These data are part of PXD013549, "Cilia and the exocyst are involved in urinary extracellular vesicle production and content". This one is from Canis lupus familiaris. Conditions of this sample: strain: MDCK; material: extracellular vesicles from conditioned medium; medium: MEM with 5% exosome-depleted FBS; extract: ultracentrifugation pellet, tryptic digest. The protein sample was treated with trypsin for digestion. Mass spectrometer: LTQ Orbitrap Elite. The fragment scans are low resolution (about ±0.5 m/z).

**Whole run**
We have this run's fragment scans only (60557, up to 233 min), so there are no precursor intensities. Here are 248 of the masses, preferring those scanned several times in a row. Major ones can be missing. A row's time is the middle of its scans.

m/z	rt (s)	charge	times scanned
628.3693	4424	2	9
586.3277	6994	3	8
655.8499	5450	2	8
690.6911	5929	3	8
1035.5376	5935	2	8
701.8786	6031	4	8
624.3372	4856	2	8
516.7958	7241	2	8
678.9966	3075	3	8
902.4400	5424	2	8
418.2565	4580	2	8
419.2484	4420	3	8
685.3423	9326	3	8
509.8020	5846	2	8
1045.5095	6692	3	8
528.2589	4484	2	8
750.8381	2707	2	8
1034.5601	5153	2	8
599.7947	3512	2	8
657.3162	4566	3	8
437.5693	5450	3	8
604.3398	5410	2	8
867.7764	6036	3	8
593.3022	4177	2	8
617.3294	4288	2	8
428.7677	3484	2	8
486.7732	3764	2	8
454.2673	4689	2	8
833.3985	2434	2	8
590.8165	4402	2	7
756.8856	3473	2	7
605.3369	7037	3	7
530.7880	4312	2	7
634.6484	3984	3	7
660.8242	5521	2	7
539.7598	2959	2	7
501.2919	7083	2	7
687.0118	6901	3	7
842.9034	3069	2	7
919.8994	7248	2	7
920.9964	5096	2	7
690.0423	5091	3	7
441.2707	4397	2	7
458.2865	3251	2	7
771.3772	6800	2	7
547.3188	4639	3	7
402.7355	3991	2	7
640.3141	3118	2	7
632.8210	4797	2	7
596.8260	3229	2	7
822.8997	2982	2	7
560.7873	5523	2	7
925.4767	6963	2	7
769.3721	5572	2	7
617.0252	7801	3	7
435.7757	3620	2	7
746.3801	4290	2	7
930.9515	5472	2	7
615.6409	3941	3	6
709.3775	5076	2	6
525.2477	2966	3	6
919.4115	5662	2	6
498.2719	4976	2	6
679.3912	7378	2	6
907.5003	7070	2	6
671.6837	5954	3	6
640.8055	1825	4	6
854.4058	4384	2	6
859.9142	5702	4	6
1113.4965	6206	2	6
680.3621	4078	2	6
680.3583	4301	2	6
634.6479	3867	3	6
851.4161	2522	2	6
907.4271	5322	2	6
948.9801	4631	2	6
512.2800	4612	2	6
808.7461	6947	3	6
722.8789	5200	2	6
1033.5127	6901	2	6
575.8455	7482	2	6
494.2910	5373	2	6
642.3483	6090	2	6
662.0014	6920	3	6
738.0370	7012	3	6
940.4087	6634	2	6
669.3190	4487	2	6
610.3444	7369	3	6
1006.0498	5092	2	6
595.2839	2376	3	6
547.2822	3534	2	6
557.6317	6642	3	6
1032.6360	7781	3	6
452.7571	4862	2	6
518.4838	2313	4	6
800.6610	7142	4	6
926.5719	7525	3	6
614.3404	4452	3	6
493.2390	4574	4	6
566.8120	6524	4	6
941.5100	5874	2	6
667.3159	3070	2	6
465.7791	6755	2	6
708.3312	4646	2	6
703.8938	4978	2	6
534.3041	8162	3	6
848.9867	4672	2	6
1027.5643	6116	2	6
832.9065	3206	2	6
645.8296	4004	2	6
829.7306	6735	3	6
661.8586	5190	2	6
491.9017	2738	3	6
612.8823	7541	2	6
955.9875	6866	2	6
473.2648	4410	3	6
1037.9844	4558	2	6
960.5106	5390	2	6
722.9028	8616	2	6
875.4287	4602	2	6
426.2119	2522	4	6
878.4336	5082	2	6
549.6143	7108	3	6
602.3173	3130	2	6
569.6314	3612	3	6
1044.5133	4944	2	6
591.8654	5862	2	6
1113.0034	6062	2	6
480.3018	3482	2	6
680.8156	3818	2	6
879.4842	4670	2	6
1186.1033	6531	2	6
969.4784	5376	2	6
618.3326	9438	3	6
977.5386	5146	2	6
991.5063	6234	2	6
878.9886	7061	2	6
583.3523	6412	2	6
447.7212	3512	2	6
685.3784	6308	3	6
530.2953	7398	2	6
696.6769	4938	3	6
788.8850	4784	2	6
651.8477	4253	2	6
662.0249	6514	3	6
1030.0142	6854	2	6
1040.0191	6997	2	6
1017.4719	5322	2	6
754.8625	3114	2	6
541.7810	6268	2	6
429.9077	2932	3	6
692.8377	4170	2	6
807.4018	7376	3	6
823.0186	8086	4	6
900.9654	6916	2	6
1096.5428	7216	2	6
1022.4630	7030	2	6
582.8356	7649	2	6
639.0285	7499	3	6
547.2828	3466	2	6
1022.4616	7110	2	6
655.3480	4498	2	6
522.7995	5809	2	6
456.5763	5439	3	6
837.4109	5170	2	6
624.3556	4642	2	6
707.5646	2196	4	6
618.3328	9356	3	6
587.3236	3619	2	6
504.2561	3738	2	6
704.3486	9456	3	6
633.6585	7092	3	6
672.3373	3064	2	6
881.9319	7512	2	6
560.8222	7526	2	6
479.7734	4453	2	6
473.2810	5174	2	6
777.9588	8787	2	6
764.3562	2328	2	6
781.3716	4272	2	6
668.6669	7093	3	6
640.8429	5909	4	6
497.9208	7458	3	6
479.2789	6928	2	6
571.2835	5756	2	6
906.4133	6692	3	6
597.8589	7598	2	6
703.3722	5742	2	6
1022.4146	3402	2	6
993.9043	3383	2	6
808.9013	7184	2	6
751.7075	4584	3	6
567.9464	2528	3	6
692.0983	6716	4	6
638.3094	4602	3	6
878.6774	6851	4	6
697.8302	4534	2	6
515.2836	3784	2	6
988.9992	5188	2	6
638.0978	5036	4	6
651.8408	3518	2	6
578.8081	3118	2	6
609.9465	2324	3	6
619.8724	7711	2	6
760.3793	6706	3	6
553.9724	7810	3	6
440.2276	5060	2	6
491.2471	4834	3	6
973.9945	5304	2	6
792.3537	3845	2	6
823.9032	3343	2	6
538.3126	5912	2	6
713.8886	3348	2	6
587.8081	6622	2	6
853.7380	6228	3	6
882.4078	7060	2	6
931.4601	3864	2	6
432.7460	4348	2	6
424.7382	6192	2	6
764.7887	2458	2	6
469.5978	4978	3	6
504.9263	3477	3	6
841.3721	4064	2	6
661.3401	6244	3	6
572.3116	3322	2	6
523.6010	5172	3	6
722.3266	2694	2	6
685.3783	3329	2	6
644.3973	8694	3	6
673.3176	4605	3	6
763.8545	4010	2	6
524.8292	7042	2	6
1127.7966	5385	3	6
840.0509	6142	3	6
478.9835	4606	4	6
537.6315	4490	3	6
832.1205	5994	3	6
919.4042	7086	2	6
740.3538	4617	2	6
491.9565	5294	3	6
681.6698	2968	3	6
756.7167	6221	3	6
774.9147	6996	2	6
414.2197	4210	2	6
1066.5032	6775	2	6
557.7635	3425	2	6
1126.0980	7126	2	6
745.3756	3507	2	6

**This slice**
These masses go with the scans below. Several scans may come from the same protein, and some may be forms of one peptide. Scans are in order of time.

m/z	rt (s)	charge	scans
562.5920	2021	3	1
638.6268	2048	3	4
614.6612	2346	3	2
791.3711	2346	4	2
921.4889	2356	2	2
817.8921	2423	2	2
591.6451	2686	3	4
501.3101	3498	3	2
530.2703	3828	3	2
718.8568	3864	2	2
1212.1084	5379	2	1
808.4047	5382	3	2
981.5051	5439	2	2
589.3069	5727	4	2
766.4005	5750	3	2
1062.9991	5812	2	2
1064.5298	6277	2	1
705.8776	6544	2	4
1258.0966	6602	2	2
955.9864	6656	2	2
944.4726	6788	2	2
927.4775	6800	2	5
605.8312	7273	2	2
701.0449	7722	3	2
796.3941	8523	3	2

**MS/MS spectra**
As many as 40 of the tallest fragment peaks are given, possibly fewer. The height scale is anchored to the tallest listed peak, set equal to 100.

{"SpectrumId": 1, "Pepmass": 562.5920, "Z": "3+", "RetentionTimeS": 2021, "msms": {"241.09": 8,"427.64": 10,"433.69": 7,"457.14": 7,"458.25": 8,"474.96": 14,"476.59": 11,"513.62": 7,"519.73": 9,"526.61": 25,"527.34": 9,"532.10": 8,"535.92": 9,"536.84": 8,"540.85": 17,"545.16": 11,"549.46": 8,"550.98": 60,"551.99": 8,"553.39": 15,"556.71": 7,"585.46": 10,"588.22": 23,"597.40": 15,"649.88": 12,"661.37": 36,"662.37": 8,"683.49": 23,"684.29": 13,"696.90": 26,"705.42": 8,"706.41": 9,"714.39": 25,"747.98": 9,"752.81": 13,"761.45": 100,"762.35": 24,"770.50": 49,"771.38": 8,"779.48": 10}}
Sequences that fit:
  EEEERC(cam)QHLQAEK 99%
Protein: Myosin-9 (MYH9, Q258K2)
What each peak is: 241.09 -> b2-H2O, 433.69 -> y10+++, 457.14 -> y4-H2O, 458.25 -> y4-NH3, 519.73 -> y12+++, 540.85 -> b8-H2O++, 556.71 -> prec-H2O+++, 585.46 -> y9++, 588.22 -> y5, 597.40 -> b9-H2O++, 649.88 -> y10++, 661.37 -> b10-H2O++, 696.90 -> b11-H2O++, 714.39 -> y11++, 761.45 -> b12-H2O++, 770.50 -> b12++

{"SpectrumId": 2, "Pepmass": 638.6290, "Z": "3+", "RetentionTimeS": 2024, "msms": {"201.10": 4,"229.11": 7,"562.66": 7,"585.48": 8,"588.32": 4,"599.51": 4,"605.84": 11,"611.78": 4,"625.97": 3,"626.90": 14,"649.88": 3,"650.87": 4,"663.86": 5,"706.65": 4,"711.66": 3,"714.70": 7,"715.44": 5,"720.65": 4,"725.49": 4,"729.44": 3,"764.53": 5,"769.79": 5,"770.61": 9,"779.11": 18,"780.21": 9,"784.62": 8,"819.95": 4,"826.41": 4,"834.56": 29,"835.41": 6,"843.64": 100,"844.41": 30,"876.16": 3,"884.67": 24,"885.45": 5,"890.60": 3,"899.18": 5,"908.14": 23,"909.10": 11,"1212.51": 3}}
Against scan 1, the neutral mass is about 228.11 Da heavier. The peaks in common include that scan's y5, y9++ and y10++. Shifted by that mass, divided by the ion's charge: that scan's b12++ to 884.67 (b14++ here).
Sequences that fit:
  VEEEEERC(cam)QHLQAEK 99%
Protein: Myosin-9 (MYH9, Q258K2)
What each peak is: 201.10 -> a2, 229.11 -> b2, 562.66 -> y13+++, 585.48 -> y9++, 588.32 -> y5, 605.84 -> y14+++, 649.88 -> y10++, 663.86 -> b10++, 720.65 -> b11++, 725.49 -> y6, 779.11 -> y12++, 784.62 -> b12++, 819.95 -> b13++, 834.56 -> y13-H2O++, 843.64 -> y13++, 884.67 -> b14++, 908.14 -> y14++

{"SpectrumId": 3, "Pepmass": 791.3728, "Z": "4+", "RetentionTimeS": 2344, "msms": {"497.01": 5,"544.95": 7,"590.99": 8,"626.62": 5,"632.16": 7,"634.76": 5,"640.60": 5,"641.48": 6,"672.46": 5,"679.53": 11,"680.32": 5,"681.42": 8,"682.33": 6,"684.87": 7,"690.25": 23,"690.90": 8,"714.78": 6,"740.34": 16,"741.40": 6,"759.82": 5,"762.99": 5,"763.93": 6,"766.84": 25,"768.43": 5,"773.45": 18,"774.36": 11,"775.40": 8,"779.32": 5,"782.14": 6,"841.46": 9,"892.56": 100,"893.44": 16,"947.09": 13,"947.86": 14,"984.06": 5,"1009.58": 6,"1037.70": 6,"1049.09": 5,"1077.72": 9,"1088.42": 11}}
Sequences that fit:
  VPQGSKDPAEGGGAQPEEAPGDGDKPEETQGK 90%
Protein: Neutral alpha-glucosidase AB (GANAB, A0A8P0NH71)
What each peak is: 590.99 -> b13++, 679.53 -> y13++, 690.25 -> b15++, 714.78 -> y14++, 892.56 -> y17++, 947.86 -> y18-NH3++ or y18-H2O++, 1009.58 -> b10, 1049.09 -> y21++, 1077.72 -> y22++, 1088.42 -> y10

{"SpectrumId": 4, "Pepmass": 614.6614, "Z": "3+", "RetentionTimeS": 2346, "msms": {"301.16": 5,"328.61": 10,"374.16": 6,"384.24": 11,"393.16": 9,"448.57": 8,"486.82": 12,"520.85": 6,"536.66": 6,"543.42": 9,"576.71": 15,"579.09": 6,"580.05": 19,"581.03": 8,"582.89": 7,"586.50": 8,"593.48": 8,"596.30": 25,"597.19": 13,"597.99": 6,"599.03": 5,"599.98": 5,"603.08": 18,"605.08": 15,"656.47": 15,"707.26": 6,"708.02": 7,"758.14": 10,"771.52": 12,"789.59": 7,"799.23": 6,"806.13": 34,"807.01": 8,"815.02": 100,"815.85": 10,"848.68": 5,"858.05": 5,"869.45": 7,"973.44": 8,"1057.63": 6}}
Sequences that fit:
  NVNTLKEEEEPVKGQK 99%
Protein: Multidrug resistance-associated protein 1 (ABCC2, A0A8C0T222)
What each peak is: 328.61 -> y6++, 393.16 -> y7++, 576.71 -> y15+++, 656.47 -> y6, 707.26 -> y12++, 758.14 -> y13++, 771.52 -> a7, 806.13 -> y14-H2O++, 815.02 -> y14++, 848.68 -> b15++, 1057.63 -> b9

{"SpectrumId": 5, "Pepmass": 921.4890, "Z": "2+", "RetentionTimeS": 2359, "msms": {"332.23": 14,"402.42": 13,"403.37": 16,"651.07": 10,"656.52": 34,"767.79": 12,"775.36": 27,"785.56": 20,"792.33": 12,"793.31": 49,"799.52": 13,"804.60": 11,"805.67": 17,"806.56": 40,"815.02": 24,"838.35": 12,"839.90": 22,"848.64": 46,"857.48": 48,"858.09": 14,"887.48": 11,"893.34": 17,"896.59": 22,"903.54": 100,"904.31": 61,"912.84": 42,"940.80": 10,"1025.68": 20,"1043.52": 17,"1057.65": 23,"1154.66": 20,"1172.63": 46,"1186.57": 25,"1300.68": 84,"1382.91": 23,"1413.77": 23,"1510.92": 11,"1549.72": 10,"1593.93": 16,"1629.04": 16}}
Same neutral mass as scan 4, at another charge and at about the same time. The peaks in common include that scan's b9, b15++, y6 and y14++.
Sequences that fit:
  NVNTLKEEEEPVKGQK 99%
Protein: Multidrug resistance-associated protein 1 (ABCC2, A0A8C0T222)
What each peak is: 332.23 -> y3, 651.07 -> y11++, 656.52 -> y6, 785.56 -> y7, 799.52 -> b7, 815.02 -> y14++, 848.64 -> b15++, 896.59 -> y8-H2O, 912.84 -> prec-H2O++, 1025.68 -> y9-H2O, 1043.52 -> y9, 1057.65 -> b9, 1154.66 -> y10-H2O, 1172.63 -> y10, 1186.57 -> b10, 1300.68 -> y11, 1382.91 -> b12, 1413.77 -> y12, 1510.92 -> b13, 1549.72 -> b14-H2O, 1629.04 -> y14

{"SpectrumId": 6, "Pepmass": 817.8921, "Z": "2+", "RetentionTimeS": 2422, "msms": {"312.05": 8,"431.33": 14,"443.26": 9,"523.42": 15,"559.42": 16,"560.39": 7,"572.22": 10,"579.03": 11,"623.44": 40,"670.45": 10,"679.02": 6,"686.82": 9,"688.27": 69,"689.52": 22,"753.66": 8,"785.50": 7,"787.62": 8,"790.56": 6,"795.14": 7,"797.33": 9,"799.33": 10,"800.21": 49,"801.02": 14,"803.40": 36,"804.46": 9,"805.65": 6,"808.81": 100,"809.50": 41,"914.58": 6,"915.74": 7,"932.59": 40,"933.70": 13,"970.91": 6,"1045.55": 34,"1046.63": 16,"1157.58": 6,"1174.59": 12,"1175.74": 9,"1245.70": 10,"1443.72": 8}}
Sequences that fit:
  EMEAELEDEKKQR 99%
Protein: Myosin-9 (MYH9, Q258K2)
What each peak is: 431.33 -> y3, 443.26 -> b4-H2O, 523.42 -> y8++, 559.42 -> y4, 560.39 -> y4 isotope, 572.22 -> b5-H2O, 579.03 -> y9-H2O++, 623.44 -> y10++, 670.45 -> y5-H2O, 679.02 -> y11-H2O++, 688.27 -> y5 or y11++, 753.66 -> y12++, 785.50 -> y6-H2O, 803.40 -> y6, 804.46 -> y6 isotope, 808.81 -> prec-H2O++, 914.58 -> y7-H2O, 932.59 -> y7, 933.70 -> y7 isotope, 1045.55 -> y8, 1046.63 -> y8 isotope, 1157.58 -> y9-NH3, 1174.59 -> y9, 1175.74 -> y9 isotope, 1245.70 -> y10, 1443.72 -> b12-NH3

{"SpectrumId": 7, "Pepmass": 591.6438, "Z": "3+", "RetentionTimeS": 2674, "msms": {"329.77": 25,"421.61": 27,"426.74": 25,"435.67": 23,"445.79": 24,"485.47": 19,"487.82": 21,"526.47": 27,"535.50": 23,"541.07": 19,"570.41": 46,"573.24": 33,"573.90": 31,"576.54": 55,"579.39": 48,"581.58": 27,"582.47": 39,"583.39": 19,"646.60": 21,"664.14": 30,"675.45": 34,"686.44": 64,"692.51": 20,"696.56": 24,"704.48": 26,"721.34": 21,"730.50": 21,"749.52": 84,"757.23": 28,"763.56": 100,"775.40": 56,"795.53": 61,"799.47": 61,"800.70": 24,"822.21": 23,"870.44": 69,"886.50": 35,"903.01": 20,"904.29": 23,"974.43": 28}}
Sequences that fit:
  ASREEILAQAKE(cam)NEK 35%
  ASREEILAQAK(cam)ENEK 30%
  ASREEILAQAKENE(cam)K 10%
Protein: Myosin-9 (MYH9, Q258K2), if the peptide is right
What each peak is, taking the likeliest candidate: 426.74 -> b8-H2O++, 435.67 -> b8++, 487.82 -> y8++, 526.47 -> b10-H2O++, 535.50 -> b10++ or y9-H2O++, 573.24 -> b5, 576.54 -> y4, 686.44 -> b6, 692.51 -> b12++, 704.48 -> y5, 749.52 -> b13++, 775.40 -> y6, 799.47 -> b7, 870.44 -> b8, 974.43 -> y8

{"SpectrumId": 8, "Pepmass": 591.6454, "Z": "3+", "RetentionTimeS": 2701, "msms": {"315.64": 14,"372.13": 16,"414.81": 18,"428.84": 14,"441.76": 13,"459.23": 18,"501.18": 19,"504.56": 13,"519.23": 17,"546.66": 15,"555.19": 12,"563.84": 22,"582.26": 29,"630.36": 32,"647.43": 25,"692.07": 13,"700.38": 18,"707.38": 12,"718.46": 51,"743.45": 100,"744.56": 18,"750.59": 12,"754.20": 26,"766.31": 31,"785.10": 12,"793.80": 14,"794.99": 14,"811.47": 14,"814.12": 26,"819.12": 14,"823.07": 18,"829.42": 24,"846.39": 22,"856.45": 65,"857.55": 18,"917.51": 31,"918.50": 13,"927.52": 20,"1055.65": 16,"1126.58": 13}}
Sequences that fit:
  (cam)-ASREEILAQAKENEK 85%
Protein: Myosin-9 (MYH9, Q258K2)
What each peak is: 315.64 -> b5++, 428.84 -> b7++, 459.23 -> y8++, 501.18 -> b4, 519.23 -> y4, 630.36 -> b5, 647.43 -> y5, 700.38 -> y6-H2O, 718.46 -> y6, 743.45 -> b6, 744.56 -> b6 isotope, 814.12 -> b14++ or y14-H2O++, 823.07 -> y14++, 846.39 -> y7, 856.45 -> b7, 857.55 -> b7 isotope, 917.51 -> y8, 918.50 -> y8 isotope, 927.52 -> b8, 1055.65 -> b9, 1126.58 -> b10

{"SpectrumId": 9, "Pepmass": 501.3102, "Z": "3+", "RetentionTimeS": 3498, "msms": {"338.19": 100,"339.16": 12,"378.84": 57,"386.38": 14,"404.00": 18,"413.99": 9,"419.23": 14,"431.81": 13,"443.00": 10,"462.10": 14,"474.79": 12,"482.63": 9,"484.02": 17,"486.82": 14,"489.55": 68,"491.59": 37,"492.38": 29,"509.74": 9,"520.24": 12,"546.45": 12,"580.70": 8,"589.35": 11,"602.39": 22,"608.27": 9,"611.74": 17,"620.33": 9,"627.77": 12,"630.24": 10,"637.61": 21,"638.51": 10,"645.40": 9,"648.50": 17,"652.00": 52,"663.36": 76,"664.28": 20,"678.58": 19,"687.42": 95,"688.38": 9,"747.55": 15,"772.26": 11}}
Sequences that fit:
  KAVNAGLTVKPYIK 99%
Protein: Cytoplasmic aconitate hydratase (A0A8C0MRU5)
What each peak is: 491.59 -> b10++, 520.24 -> y4, 602.39 -> y11++, 648.50 -> y5, 652.00 -> y12++, 678.58 -> b13++ or y13-H2O++, 687.42 -> y13++, 747.55 -> y6

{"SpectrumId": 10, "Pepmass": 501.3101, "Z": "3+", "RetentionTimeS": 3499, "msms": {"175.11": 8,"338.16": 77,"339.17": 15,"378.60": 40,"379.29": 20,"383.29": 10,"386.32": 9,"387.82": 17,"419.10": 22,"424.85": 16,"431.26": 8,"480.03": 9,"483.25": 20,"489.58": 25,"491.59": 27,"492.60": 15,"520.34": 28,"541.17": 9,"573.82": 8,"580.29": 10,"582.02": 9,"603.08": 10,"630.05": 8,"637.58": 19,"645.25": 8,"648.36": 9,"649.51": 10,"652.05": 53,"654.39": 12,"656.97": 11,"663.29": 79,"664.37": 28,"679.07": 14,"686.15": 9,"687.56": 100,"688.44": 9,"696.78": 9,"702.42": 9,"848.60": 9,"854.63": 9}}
Same precursor as scan 9 and at about the same time. Shared peaks include that scan's y4, y5, y12++ and y13++.
Sequences that fit:
  KAVNAGLTVKPYIK 99%
Protein: Cytoplasmic aconitate hydratase (A0A8C0MRU5)
What each peak is: 378.60 -> b8++, 424.85 -> y7++, 520.34 -> y4, 541.17 -> b6, 648.36 -> y5, 652.05 -> y12++, 654.39 -> b7, 687.56 -> y13++, 848.60 -> y7, 854.63 -> b9

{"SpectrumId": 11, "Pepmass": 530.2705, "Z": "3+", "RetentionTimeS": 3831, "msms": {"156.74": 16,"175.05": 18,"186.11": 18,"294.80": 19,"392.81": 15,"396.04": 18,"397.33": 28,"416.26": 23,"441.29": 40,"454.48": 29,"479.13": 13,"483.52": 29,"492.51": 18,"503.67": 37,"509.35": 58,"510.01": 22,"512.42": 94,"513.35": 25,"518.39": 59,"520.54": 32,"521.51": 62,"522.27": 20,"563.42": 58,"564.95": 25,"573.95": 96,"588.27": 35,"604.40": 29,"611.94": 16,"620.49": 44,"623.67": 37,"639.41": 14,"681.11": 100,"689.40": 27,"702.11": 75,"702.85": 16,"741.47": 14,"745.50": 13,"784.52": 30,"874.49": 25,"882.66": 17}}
Sequences that fit:
  EVDVEKVTTFEHR 99%
Protein: Guanine nucleotide-binding protein subunit alpha (A0A8C0MP47)
What each peak is: 156.74 -> y2++, 175.05 -> y1, 294.80 -> y4++, 396.04 -> y6++, 416.26 -> y10+++, 441.29 -> y3, 454.48 -> y11+++, 492.51 -> b9-H2O++, 509.35 -> y8++, 564.95 -> y9-H2O++, 573.95 -> y9++, 588.27 -> y4, 623.67 -> y10++, 639.41 -> b11++, 681.11 -> y11++, 689.40 -> y5

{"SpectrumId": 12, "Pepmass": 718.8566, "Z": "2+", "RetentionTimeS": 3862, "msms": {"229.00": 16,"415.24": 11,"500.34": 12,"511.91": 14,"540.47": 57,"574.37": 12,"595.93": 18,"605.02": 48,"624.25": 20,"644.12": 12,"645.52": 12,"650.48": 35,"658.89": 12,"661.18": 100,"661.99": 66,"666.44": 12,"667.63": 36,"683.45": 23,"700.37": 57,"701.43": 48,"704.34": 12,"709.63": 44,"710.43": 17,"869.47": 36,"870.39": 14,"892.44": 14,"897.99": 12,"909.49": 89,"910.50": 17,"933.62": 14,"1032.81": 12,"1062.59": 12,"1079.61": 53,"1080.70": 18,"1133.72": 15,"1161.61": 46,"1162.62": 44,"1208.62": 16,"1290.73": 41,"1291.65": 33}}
Sequences that fit:
  DLEGLGQRYEEK 99%
Protein: Myosin-9 (MYH9, Q258K2)
What each peak is: 415.24 -> b4, 500.34 -> a5, 511.91 -> y8++, 540.47 -> y9++, 595.93 -> y10-H2O++, 605.02 -> y10++, 709.63 -> prec-H2O++, 869.47 -> b8, 870.39 -> b8 isotope, 892.44 -> y7-NH3, 909.49 -> y7, 910.50 -> y7 isotope, 1062.59 -> y9-NH3, 1079.61 -> y9, 1080.70 -> y9 isotope, 1161.61 -> b10, 1208.62 -> y10, 1290.73 -> b11, 1291.65 -> b11 isotope

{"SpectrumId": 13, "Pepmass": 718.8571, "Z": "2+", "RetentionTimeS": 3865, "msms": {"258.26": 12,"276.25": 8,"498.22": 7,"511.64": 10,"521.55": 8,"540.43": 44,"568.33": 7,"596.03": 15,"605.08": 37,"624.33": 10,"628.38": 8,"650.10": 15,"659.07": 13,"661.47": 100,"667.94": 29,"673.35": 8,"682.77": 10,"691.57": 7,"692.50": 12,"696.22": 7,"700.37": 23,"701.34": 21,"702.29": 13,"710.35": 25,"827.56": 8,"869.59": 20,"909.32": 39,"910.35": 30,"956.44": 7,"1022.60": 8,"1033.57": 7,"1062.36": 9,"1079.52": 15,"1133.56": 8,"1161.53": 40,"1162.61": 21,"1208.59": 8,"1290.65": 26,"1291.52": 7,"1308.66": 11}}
The same precursor as scan 12 and at about the same time. Shared peaks include scan 12's b10, b11, y7, y8++, y9, y9++, y10 and y10++.
Sequences that fit:
  DLEGLGQRYEEK 99%
Protein: Myosin-9 (MYH9, Q258K2)
What each peak is: 258.26 -> y2-H2O, 276.25 -> y2, 511.64 -> y8++, 540.43 -> y9++, 568.33 -> y4, 596.03 -> y10-H2O++, 605.08 -> y10++, 661.47 -> y11++, 696.22 -> b7-NH3, 869.59 -> b8, 909.32 -> y7, 1022.60 -> y8, 1062.36 -> y9-NH3, 1079.52 -> y9, 1133.56 -> a10, 1161.53 -> b10, 1162.61 -> b10 isotope, 1208.59 -> y10, 1290.65 -> b11, 1291.52 -> b11 isotope

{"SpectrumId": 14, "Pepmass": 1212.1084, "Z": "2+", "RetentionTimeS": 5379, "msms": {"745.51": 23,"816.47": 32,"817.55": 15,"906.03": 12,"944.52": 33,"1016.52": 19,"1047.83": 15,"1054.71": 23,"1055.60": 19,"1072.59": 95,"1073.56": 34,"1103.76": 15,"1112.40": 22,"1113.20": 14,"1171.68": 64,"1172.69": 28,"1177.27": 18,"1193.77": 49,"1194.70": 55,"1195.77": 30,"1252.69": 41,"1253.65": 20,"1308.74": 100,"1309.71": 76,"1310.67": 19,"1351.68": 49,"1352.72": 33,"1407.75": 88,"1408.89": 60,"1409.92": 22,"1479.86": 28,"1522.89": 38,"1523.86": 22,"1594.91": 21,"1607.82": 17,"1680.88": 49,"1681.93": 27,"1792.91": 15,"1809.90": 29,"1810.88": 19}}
Sequences that fit:
  SIEANVESADVHVQQANQQLSR 99%
Protein: Syntaxin-7 (STX7, A0A8C0SKB8)
What each peak is: 745.51 -> y6, 816.47 -> y7, 817.55 -> y7 isotope, 944.52 -> y8, 1016.52 -> b10, 1047.83 -> y19++, 1072.59 -> y9, 1073.56 -> y9 isotope, 1112.40 -> y20++, 1171.68 -> y10, 1172.69 -> y10 isotope, 1252.69 -> b12, 1253.65 -> b12 isotope, 1308.74 -> y11, 1309.71 -> y11 isotope, 1351.68 -> b13, 1352.72 -> b13 isotope, 1407.75 -> y12, 1408.89 -> y12 isotope, 1479.86 -> b14, 1522.89 -> y13, 1523.86 -> y13 isotope, 1607.82 -> b15, 1680.88 -> y15, 1681.93 -> y15 isotope, 1792.91 -> b17, 1809.90 -> y16, 1810.88 -> y16 isotope

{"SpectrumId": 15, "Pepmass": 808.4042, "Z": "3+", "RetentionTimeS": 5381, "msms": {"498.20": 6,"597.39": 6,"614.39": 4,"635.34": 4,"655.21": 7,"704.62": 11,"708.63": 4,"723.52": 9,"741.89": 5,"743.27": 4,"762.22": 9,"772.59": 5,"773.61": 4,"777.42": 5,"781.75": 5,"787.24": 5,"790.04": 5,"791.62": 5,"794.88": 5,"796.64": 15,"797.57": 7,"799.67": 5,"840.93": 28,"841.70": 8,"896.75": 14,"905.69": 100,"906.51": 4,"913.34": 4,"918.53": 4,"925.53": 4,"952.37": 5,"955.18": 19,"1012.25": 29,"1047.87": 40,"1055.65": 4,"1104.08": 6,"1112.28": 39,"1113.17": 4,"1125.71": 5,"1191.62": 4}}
Sequences that fit:
  SIEANVESADVHVQQANQQLSR 99%
Protein: Syntaxin-7 (STX7, A0A8C0SKB8)
What each peak is: 498.20 -> b5-NH3, 704.62 -> y12++, 743.27 -> b7, 762.22 -> y13++, 840.93 -> y15++, 896.75 -> b17++ or y16-H2O++, 905.69 -> y16++, 955.18 -> y17++, 1012.25 -> y18++, 1047.87 -> y19++, 1112.28 -> y20++

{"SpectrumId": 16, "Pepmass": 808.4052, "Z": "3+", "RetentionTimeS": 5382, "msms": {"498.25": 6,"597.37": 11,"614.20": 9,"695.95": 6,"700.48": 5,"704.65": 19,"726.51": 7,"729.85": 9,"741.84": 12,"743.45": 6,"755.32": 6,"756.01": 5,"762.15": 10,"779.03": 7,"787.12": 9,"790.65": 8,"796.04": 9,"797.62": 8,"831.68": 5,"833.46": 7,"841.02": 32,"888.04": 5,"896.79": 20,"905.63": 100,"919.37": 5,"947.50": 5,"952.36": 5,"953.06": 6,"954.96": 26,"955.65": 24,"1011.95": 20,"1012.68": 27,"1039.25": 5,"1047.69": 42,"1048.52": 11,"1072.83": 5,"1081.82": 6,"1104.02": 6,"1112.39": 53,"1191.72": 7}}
The same precursor as scan 15 and at about the same time. Shared peaks include scan 15's y12++, y13++, y15++, y16++, y17++, y18++, y19++ and y20++.
Sequences that fit:
  SIEANVESADVHVQQANQQLSR 99%
Protein: Syntaxin-7 (STX7, A0A8C0SKB8)
What each peak is: 498.25 -> b5-NH3, 597.37 -> b6-NH3, 614.20 -> b6, 704.65 -> y12++, 741.84 -> y20+++, 743.45 -> b7, 762.15 -> y13++, 797.62 -> y14++, 841.02 -> y15++, 888.04 -> b17-H2O++, 896.79 -> b17++ or y16-H2O++, 905.63 -> y16++, 954.96 -> y17++, 1011.95 -> y18++, 1047.69 -> y19++, 1081.82 -> b20++, 1112.39 -> y20++

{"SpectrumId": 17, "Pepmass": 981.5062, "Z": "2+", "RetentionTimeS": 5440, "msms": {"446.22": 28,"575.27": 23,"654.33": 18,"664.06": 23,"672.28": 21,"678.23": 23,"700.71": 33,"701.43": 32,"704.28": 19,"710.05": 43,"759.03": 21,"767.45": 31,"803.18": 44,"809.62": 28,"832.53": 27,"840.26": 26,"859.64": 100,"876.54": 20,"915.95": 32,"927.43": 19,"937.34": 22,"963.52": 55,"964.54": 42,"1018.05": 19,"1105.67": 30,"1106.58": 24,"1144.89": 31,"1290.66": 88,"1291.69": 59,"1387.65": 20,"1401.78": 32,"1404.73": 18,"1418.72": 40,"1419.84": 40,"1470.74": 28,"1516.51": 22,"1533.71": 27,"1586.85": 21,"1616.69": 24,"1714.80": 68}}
Sequences that fit:
  MLLADQGQSWKEEVVTK 99%
Protein: a variant or close relative of Glutathione S-transferase (A0A8C0NVB3)
What each peak is: 446.22 -> y4, 575.27 -> y5, 654.33 -> b6-H2O, 672.28 -> b6, 704.28 -> y6, 710.05 -> y12++, 767.45 -> y13++, 803.18 -> y14++, 832.53 -> y7, 859.64 -> y15++, 915.95 -> y16++, 927.43 -> b9-NH3, 1105.67 -> y9, 1106.58 -> y9 isotope, 1290.66 -> y11, 1291.69 -> y11 isotope, 1387.65 -> b12, 1418.72 -> y12, 1419.84 -> y12 isotope, 1533.71 -> y13, 1586.85 -> y14-H2O, 1714.80 -> b15

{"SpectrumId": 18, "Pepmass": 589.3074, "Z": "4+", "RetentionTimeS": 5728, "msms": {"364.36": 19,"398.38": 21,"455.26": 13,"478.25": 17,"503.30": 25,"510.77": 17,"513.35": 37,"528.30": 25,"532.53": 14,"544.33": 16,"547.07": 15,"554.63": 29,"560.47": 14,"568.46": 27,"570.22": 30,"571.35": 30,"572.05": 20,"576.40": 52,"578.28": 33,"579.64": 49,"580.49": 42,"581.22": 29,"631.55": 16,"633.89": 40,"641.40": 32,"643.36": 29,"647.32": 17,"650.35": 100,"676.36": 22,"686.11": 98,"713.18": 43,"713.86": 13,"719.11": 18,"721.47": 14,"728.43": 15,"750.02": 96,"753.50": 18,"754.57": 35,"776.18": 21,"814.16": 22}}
Sequences that fit:
  KGIVDQSQQAYQEAFEISK(cam)K 25%
  KGIVDQSQQAYQEAFE(cam)ISKK 5%
Protein: Tyrosine 3-monooxygenase/tryptophan 5-monooxygenase activation protein zeta (YWHAZ, A0A8I3Q4Y8), if the peptide is right
What each peak is, taking the likeliest candidate: 398.38 -> b4, 513.35 -> b5, 528.30 -> b10++, 532.53 -> y4, 641.40 -> b6, 650.35 -> y10++, 686.11 -> y11++, 728.43 -> b7, 750.02 -> y12++, 814.16 -> y13++

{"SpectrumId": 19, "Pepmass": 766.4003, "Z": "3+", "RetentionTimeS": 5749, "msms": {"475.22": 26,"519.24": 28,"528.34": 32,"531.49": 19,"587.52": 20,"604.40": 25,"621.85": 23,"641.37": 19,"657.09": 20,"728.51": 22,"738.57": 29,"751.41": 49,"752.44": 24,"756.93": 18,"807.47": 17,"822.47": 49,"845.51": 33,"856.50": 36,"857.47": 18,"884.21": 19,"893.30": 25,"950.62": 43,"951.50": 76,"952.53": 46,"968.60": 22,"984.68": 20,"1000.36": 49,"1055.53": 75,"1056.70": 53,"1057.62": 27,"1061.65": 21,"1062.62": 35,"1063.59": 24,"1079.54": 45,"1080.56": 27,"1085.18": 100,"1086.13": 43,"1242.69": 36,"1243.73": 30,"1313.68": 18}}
Sequences that fit:
  KGIVDQSQQAYQEAFEISKK 99%
Protein: Tyrosine 3-monooxygenase/tryptophan 5-monooxygenase activation protein zeta (YWHAZ, A0A8I3Q4Y8)
What each peak is: 475.22 -> y4, 519.24 -> b10-H2O++, 528.34 -> b10++, 604.40 -> y5, 621.85 -> y10++, 641.37 -> b6, 728.51 -> b7, 738.57 -> b13++, 751.41 -> y6, 752.44 -> y6 isotope, 822.47 -> y7, 856.50 -> b8, 857.47 -> b8 isotope, 893.30 -> y15++, 950.62 -> y16++, 951.50 -> y8, 952.53 -> y8 isotope, 968.60 -> b17++, 1000.36 -> y17++, 1055.53 -> b10, 1079.54 -> y9, 1080.56 -> y9 isotope, 1085.18 -> y19++, 1242.69 -> y10, 1243.73 -> y10 isotope, 1313.68 -> y11

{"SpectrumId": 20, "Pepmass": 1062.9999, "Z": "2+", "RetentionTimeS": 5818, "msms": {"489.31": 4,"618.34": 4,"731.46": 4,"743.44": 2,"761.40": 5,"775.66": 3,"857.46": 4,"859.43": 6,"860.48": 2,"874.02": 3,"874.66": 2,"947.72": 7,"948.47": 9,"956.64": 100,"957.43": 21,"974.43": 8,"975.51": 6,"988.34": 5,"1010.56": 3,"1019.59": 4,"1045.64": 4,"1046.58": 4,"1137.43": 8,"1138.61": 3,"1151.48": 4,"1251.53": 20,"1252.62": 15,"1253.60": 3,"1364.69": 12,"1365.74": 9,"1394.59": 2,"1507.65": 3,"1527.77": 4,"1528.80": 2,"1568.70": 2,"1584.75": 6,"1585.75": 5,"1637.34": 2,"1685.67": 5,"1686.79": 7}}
Sequences that fit:
  VNPETGYINYDQLEENAR 99%
Protein: Serine hydroxymethyltransferase (SHMT1, A0A8P0NUV5)
What each peak is: 489.31 -> y4, 618.34 -> y5, 731.46 -> y6, 743.44 -> b7-H2O, 761.40 -> b7, 857.46 -> b8-NH3, 859.43 -> y7, 860.48 -> y7 isotope, 956.64 -> y16++, 974.43 -> y8, 975.51 -> y8 isotope, 988.34 -> b9, 1137.43 -> y9, 1138.61 -> y9 isotope, 1151.48 -> b10, 1251.53 -> y10, 1252.62 -> y10 isotope, 1364.69 -> y11, 1365.74 -> y11 isotope, 1394.59 -> b12, 1507.65 -> b13, 1527.77 -> y12, 1528.80 -> y12 isotope, 1584.75 -> y13, 1585.75 -> y13 isotope, 1685.67 -> y14, 1686.79 -> y14 isotope

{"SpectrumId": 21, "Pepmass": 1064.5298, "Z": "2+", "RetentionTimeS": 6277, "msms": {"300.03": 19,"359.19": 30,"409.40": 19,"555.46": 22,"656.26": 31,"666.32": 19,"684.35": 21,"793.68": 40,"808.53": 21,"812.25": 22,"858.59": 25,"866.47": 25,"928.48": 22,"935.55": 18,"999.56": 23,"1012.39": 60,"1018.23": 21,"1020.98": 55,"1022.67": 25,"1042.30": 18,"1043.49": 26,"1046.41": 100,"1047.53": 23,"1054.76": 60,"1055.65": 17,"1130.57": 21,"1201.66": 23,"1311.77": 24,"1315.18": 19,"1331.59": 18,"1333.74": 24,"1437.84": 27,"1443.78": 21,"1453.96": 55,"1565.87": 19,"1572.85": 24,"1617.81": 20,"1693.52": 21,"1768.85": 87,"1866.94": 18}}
Sequences that fit:
  LQTMAEAAQQELEEPVPSR picked at isotope +1 90%
Protein: Transmembrane channel-like protein (TMC4, A0A8C0LZW2)
What each peak is: 359.19 -> y3, 555.46 -> y5, 656.26 -> y11++ or b6-H2O, 684.35 -> y6, 1054.76 -> prec-H2O++, 1201.66 -> b11, 1311.77 -> y11, 1443.78 -> b13, 1453.96 -> y13, 1565.87 -> y14-NH3, 1572.85 -> b14, 1768.85 -> b16

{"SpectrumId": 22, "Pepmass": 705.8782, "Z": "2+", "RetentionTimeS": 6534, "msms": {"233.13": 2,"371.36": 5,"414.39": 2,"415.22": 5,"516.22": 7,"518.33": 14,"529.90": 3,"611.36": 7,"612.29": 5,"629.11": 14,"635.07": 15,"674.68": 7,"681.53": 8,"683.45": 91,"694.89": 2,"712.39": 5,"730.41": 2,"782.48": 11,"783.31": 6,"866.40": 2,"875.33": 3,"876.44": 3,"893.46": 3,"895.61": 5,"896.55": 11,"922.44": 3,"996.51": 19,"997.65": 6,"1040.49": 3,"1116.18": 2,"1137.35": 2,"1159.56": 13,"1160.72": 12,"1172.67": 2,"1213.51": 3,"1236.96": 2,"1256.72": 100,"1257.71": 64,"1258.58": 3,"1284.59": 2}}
Sequences that fit:
  (cam)-PPYTITYFPVR 85%
Protein: Glutathione S-transferase (A0A8C0NVB3)
What each peak is: 371.36 -> y3, 415.22 -> b3, 516.22 -> b4, 518.33 -> y4, 611.36 -> b5-H2O, 629.11 -> y10++, 681.53 -> y5, 712.39 -> b6-H2O, 730.41 -> b6, 782.48 -> y6, 783.31 -> y6 isotope, 875.33 -> b7-H2O, 893.46 -> b7, 895.61 -> y7, 996.51 -> y8, 997.65 -> y8 isotope, 1040.49 -> b8, 1159.56 -> y9, 1256.72 -> y10, 1257.71 -> y10 isotope

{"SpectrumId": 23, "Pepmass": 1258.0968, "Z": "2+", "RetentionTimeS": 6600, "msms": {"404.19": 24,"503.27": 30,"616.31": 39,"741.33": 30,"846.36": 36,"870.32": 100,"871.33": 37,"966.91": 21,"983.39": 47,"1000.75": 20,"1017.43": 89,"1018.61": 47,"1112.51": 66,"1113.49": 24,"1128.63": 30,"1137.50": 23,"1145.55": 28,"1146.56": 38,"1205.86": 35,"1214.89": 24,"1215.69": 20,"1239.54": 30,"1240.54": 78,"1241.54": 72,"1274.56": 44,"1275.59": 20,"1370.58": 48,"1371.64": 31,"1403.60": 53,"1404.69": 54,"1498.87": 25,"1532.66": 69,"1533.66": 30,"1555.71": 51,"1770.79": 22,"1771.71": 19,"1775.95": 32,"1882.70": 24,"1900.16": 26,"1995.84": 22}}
Sequences that fit:
  (cam)-IAQLEEELEEEQGNTELVNDR 70%
Protein: Myosin-9 (MYH9, Q258K2), if the peptide is right
What each peak is: 404.19 -> y3, 503.27 -> y4, 616.31 -> y5, 741.33 -> b6, 846.36 -> y7, 870.32 -> b7, 871.33 -> b7 isotope, 983.39 -> b8, 1017.43 -> y9, 1018.61 -> y9 isotope, 1112.51 -> b9, 1113.49 -> b9 isotope, 1128.63 -> y19-H2O++, 1137.50 -> y19++, 1145.55 -> y10, 1274.56 -> y11, 1275.59 -> y11 isotope, 1370.58 -> b11, 1371.64 -> b11 isotope, 1403.60 -> y12, 1404.69 -> y12 isotope, 1532.66 -> y13, 1533.66 -> y13 isotope, 1555.71 -> b13, 1770.79 -> b15, 1771.71 -> b15 isotope, 1882.70 -> b16-NH3, 1995.84 -> b17-NH3

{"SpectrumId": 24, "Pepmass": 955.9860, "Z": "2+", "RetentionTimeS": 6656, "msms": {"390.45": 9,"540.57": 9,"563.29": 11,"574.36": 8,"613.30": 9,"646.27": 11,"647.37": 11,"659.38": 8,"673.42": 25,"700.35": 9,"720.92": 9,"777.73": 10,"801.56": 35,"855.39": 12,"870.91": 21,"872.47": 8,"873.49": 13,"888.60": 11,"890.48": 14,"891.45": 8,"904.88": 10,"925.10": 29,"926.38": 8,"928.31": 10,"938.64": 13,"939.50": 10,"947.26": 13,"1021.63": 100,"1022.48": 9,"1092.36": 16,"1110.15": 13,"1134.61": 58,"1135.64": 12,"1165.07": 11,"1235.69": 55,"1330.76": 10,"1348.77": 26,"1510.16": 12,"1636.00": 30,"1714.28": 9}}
Sequences that fit: no reliable match

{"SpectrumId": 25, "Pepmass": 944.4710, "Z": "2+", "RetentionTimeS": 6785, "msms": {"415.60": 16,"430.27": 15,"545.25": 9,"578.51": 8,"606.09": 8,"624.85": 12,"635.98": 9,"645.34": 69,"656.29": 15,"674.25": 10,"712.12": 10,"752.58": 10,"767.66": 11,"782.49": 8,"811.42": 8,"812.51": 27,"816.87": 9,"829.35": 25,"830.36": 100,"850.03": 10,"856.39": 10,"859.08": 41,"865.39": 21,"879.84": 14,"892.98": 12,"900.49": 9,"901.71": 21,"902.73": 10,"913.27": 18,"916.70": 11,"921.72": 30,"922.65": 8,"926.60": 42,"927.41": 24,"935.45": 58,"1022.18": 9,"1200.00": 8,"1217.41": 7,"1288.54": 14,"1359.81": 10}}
Sequences that fit:
  EAALVDMVNDGVEDVRR 99%
Protein: a variant or close relative of Glutathione S-transferase (A0A8C0NVB3)
What each peak is: 430.27 -> y3, 545.25 -> y4, 645.34 -> y11++, 656.29 -> y5-H2O, 674.25 -> y5, 712.12 -> b7-H2O, 752.58 -> y13++, 811.42 -> b8-H2O, 829.35 -> b8, 830.36 -> y7, 879.84 -> y16++, 935.45 -> prec-H2O++

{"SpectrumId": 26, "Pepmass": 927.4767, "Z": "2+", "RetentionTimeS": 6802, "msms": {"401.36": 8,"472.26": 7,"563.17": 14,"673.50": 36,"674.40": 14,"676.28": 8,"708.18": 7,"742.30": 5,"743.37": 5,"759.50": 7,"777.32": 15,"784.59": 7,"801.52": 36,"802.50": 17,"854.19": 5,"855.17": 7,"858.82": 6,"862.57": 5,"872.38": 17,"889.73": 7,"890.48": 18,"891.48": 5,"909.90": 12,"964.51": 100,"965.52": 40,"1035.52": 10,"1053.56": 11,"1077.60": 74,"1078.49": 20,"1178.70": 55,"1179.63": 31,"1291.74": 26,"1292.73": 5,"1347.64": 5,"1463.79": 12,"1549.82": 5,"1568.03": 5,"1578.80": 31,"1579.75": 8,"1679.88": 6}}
Sequences that fit:
  FQDGDLTLYQSNAILR 99%
Protein: Glutathione S-transferase (A0A8C0NVB3)
What each peak is: 401.36 -> y3, 472.26 -> y4, 563.17 -> b5, 673.50 -> y6, 674.40 -> y6 isotope, 676.28 -> b6, 759.50 -> b7-H2O, 777.32 -> b7, 801.52 -> y7, 802.50 -> y7 isotope, 854.19 -> y15++, 862.57 -> a8, 872.38 -> b8-H2O, 890.48 -> b8, 891.48 -> b8 isotope, 964.51 -> y8, 965.52 -> y8 isotope, 1035.52 -> b9-H2O, 1053.56 -> b9, 1077.60 -> y9, 1078.49 -> y9 isotope, 1178.70 -> y10, 1179.63 -> y10 isotope, 1291.74 -> y11, 1292.73 -> y11 isotope, 1463.79 -> y13, 1549.82 -> b14-NH3, 1578.80 -> y14, 1579.75 -> y14 isotope, 1679.88 -> b15

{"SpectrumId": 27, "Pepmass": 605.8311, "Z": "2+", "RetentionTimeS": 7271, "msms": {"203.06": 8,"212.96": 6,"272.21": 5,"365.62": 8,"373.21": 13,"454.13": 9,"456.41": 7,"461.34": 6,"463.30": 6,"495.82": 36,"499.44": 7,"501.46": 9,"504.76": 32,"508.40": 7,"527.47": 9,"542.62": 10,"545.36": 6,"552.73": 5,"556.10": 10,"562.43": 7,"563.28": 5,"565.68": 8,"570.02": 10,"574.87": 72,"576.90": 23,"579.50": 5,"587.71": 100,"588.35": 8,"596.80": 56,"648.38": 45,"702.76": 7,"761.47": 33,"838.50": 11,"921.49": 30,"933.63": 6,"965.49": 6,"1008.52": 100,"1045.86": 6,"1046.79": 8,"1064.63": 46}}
Sequences that fit:
  TTSC(cam)IFQLLK 99%
Protein: Bifunctional phosphoribosylaminoimidazole carboxylase/phosphoribosylaminoimidazole succinocarboxamide synthetase (CRACD, A0A8C0SWT6)
What each peak is: 203.06 -> b2, 272.21 -> b3-H2O, 373.21 -> y3, 461.34 -> y7++, 501.46 -> y4, 504.76 -> y8++, 545.36 -> b5-H2O, 596.80 -> prec-H2O++, 648.38 -> y5, 761.47 -> y6, 838.50 -> b7, 921.49 -> y7, 1008.52 -> y8, 1064.63 -> b9

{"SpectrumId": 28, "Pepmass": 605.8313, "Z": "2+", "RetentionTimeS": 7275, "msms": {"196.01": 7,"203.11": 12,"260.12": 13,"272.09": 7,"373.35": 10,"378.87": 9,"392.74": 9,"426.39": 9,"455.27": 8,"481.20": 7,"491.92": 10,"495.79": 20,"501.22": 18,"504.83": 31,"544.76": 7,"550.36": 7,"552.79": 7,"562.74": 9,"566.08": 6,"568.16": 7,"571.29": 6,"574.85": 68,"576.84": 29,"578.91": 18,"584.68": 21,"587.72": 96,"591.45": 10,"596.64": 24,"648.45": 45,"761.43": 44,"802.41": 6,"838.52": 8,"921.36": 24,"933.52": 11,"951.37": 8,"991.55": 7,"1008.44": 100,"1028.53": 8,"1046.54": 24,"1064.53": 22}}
The same precursor as scan 27 and at about the same time. Recurring here: scan 27's b9, y3, y4, y5, y6, y7, y8 and y8++.
Sequences that fit:
  TTSC(cam)IFQLLK 99%
Protein: Bifunctional phosphoribosylaminoimidazole carboxylase/phosphoribosylaminoimidazole succinocarboxamide synthetase (CRACD, A0A8C0SWT6)
What each peak is: 203.11 -> b2, 260.12 -> y2, 272.09 -> b3-H2O, 373.35 -> y3, 495.79 -> y8-H2O++, 501.22 -> y4, 504.83 -> y8++, 596.64 -> prec-H2O++, 648.45 -> y5, 761.43 -> y6, 838.52 -> b7, 921.36 -> y7, 933.52 -> b8-H2O, 951.37 -> b8, 991.55 -> y8-NH3, 1008.44 -> y8, 1046.54 -> b9-H2O, 1064.53 -> b9

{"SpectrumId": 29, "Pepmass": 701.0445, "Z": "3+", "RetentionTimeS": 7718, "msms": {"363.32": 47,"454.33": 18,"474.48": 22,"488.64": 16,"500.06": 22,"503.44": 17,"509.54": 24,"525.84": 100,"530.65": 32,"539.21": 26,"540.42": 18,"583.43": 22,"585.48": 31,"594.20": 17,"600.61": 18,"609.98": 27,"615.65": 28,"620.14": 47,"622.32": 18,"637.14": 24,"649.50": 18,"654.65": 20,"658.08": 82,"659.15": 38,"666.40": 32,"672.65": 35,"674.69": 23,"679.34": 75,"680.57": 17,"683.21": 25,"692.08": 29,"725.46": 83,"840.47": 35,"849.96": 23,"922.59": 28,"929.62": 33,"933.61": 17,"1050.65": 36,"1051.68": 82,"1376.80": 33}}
Sequences that fit:
  (ac)-SNPFAHLIEPLDPAQPGKK 90%
Protein: Cytoplasmic aconitate hydratase (A0A8C0MRU5)
What each peak is: 363.32 -> y7++, 525.84 -> y10++, 620.14 -> y17+++, 622.32 -> b11-H2O++, 658.08 -> y18+++, 679.34 -> b6-NH3, 725.46 -> y7, 840.47 -> y8, 922.59 -> b8, 929.62 -> y17++, 1050.65 -> y10, 1051.68 -> b9, 1376.80 -> b12

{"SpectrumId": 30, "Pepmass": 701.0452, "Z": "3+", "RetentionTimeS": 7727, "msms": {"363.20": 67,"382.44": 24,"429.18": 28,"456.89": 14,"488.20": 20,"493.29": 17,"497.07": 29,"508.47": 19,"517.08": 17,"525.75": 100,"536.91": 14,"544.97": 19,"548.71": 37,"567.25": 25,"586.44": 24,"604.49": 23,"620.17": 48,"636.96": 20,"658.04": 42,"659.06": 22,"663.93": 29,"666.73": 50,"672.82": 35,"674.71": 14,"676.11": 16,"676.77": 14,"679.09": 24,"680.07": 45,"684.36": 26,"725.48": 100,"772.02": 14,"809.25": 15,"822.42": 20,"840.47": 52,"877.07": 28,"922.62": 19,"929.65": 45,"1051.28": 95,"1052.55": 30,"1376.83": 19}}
Same precursor as scan 29 and at about the same time. Recurring here: that scan's b12, y7, y7++, y8, y10++, y17++, y17+++ and y18+++.
Sequences that fit:
  (ac)-SNPFAHLIEPLDPAQPGKK 99%
Protein: Cytoplasmic aconitate hydratase (A0A8C0MRU5)
What each peak is: 363.20 -> y7++, 429.18 -> y4, 488.20 -> b4, 525.75 -> y10++, 620.17 -> y17+++, 658.04 -> y18+++, 680.07 -> b12-H2O++, 725.48 -> y7, 772.02 -> y14++, 809.25 -> b7, 822.42 -> y8-H2O, 840.47 -> y8, 922.62 -> b8, 929.65 -> y17++, 1051.28 -> b9, 1376.83 -> b12

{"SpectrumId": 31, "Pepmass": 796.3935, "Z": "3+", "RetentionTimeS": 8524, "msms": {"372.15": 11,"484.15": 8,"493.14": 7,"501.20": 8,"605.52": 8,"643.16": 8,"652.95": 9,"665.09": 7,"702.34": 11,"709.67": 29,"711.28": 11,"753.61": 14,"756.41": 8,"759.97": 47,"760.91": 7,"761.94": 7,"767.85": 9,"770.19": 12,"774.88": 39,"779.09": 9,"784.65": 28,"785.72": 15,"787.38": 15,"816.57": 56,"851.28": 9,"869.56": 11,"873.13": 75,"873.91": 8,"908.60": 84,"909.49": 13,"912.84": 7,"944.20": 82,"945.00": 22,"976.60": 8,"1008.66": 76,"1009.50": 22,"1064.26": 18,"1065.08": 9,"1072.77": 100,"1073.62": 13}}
Sequences that fit:
  DQQEAALLDVVNDGVEDLRC(cam)K 99%
Protein: Glutathione S-transferase (A0A8C0NVB3)
What each peak is: 372.15 -> b3, 484.15 -> b4-NH3, 501.20 -> b4, 643.16 -> b6, 652.95 -> y11++, 702.34 -> y12++, 756.41 -> b7, 759.97 -> y13++, 784.65 -> b15++, 816.57 -> y14++, 851.28 -> b8-H2O, 869.56 -> b8, 873.13 -> y15++, 908.60 -> y16++, 944.20 -> y17++, 976.60 -> y8, 1008.66 -> y18++, 1072.77 -> y19++

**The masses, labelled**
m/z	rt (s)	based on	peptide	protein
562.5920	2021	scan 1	EEEERC(cam)QHLQAEK	MYH9
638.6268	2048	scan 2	VEEEEERC(cam)QHLQAEK	MYH9
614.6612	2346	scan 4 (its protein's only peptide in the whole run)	NVNTLKEEEEPVKGQK	ABCC2 (rests on one peptide)
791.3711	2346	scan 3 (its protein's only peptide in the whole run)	VPQGSKDPAEGGGAQPEEAPGDGDKPEETQGK	GANAB (rests on one peptide)
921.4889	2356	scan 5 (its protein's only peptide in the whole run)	NVNTLKEEEEPVKGQK	ABCC2 (rests on one peptide)
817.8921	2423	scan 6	EMEAELEDEKKQR	MYH9
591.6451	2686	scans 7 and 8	(cam)-ASREEILAQAKENEK	MYH9
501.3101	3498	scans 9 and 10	KAVNAGLTVKPYIK	Cytoplasmic aconitate hydratase (A0A8C0MRU5)
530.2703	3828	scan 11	EVDVEKVTTFEHR	Guanine nucleotide-binding protein subunit alpha (A0A8C0MP47)
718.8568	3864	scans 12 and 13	DLEGLGQRYEEK	MYH9
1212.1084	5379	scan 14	SIEANVESADVHVQQANQQLSR	STX7
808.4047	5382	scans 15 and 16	SIEANVESADVHVQQANQQLSR	STX7
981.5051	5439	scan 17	MLLADQGQSWKEEVVTK	a variant or close relative of Glutathione S-transferase (A0A8C0NVB3)
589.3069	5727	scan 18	KGIVDQSQQAYQEAFEISK(cam)K (only a guess)	YWHAZ, if the peptide is right
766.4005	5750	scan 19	KGIVDQSQQAYQEAFEISKK	YWHAZ
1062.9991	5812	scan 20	VNPETGYINYDQLEENAR	SHMT1
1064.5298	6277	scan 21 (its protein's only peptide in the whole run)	LQTMAEAAQQELEEPVPSR picked at isotope +1	TMC4 (rests on one peptide)
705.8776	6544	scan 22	(cam)-PPYTITYFPVR	Glutathione S-transferase (A0A8C0NVB3)
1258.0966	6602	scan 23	(cam)-IAQLEEELEEEQGNTELVNDR (uncertain)	MYH9, if the peptide is right
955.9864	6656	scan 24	unlabelled	-
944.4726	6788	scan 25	EAALVDMVNDGVEDVRR	a variant or close relative of Glutathione S-transferase (A0A8C0NVB3)
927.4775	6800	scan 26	FQDGDLTLYQSNAILR	Glutathione S-transferase (A0A8C0NVB3)
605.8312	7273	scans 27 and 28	TTSC(cam)IFQLLK	CRACD
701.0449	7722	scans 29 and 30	(ac)-SNPFAHLIEPLDPAQPGKK	Cytoplasmic aconitate hydratase (A0A8C0MRU5)
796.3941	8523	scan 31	DQQEAALLDVVNDGVEDLRC(cam)K	Glutathione S-transferase (A0A8C0NVB3)

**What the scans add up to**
- Scans 1, 2, 6, 8, 12 and 13: 5 peptides of Myosin-9 (MYH9, Q258K2). These scans cover residues 924-938, 1393-1404, 1593-1605 and 1659-1673 of its 1960 residues. Scans 7 and 23 may belong here too.
- Scans 9, 10, 29 and 30: 2 peptides of Cytoplasmic aconitate hydratase (A0A8C0MRU5). These scans cover residues 87-105 and 540-553 of its 986 residues.
- Scans 17, 22, 25, 26 and 31: 5 peptides of Glutathione S-transferase (A0A8C0NVB3) or of its close relatives.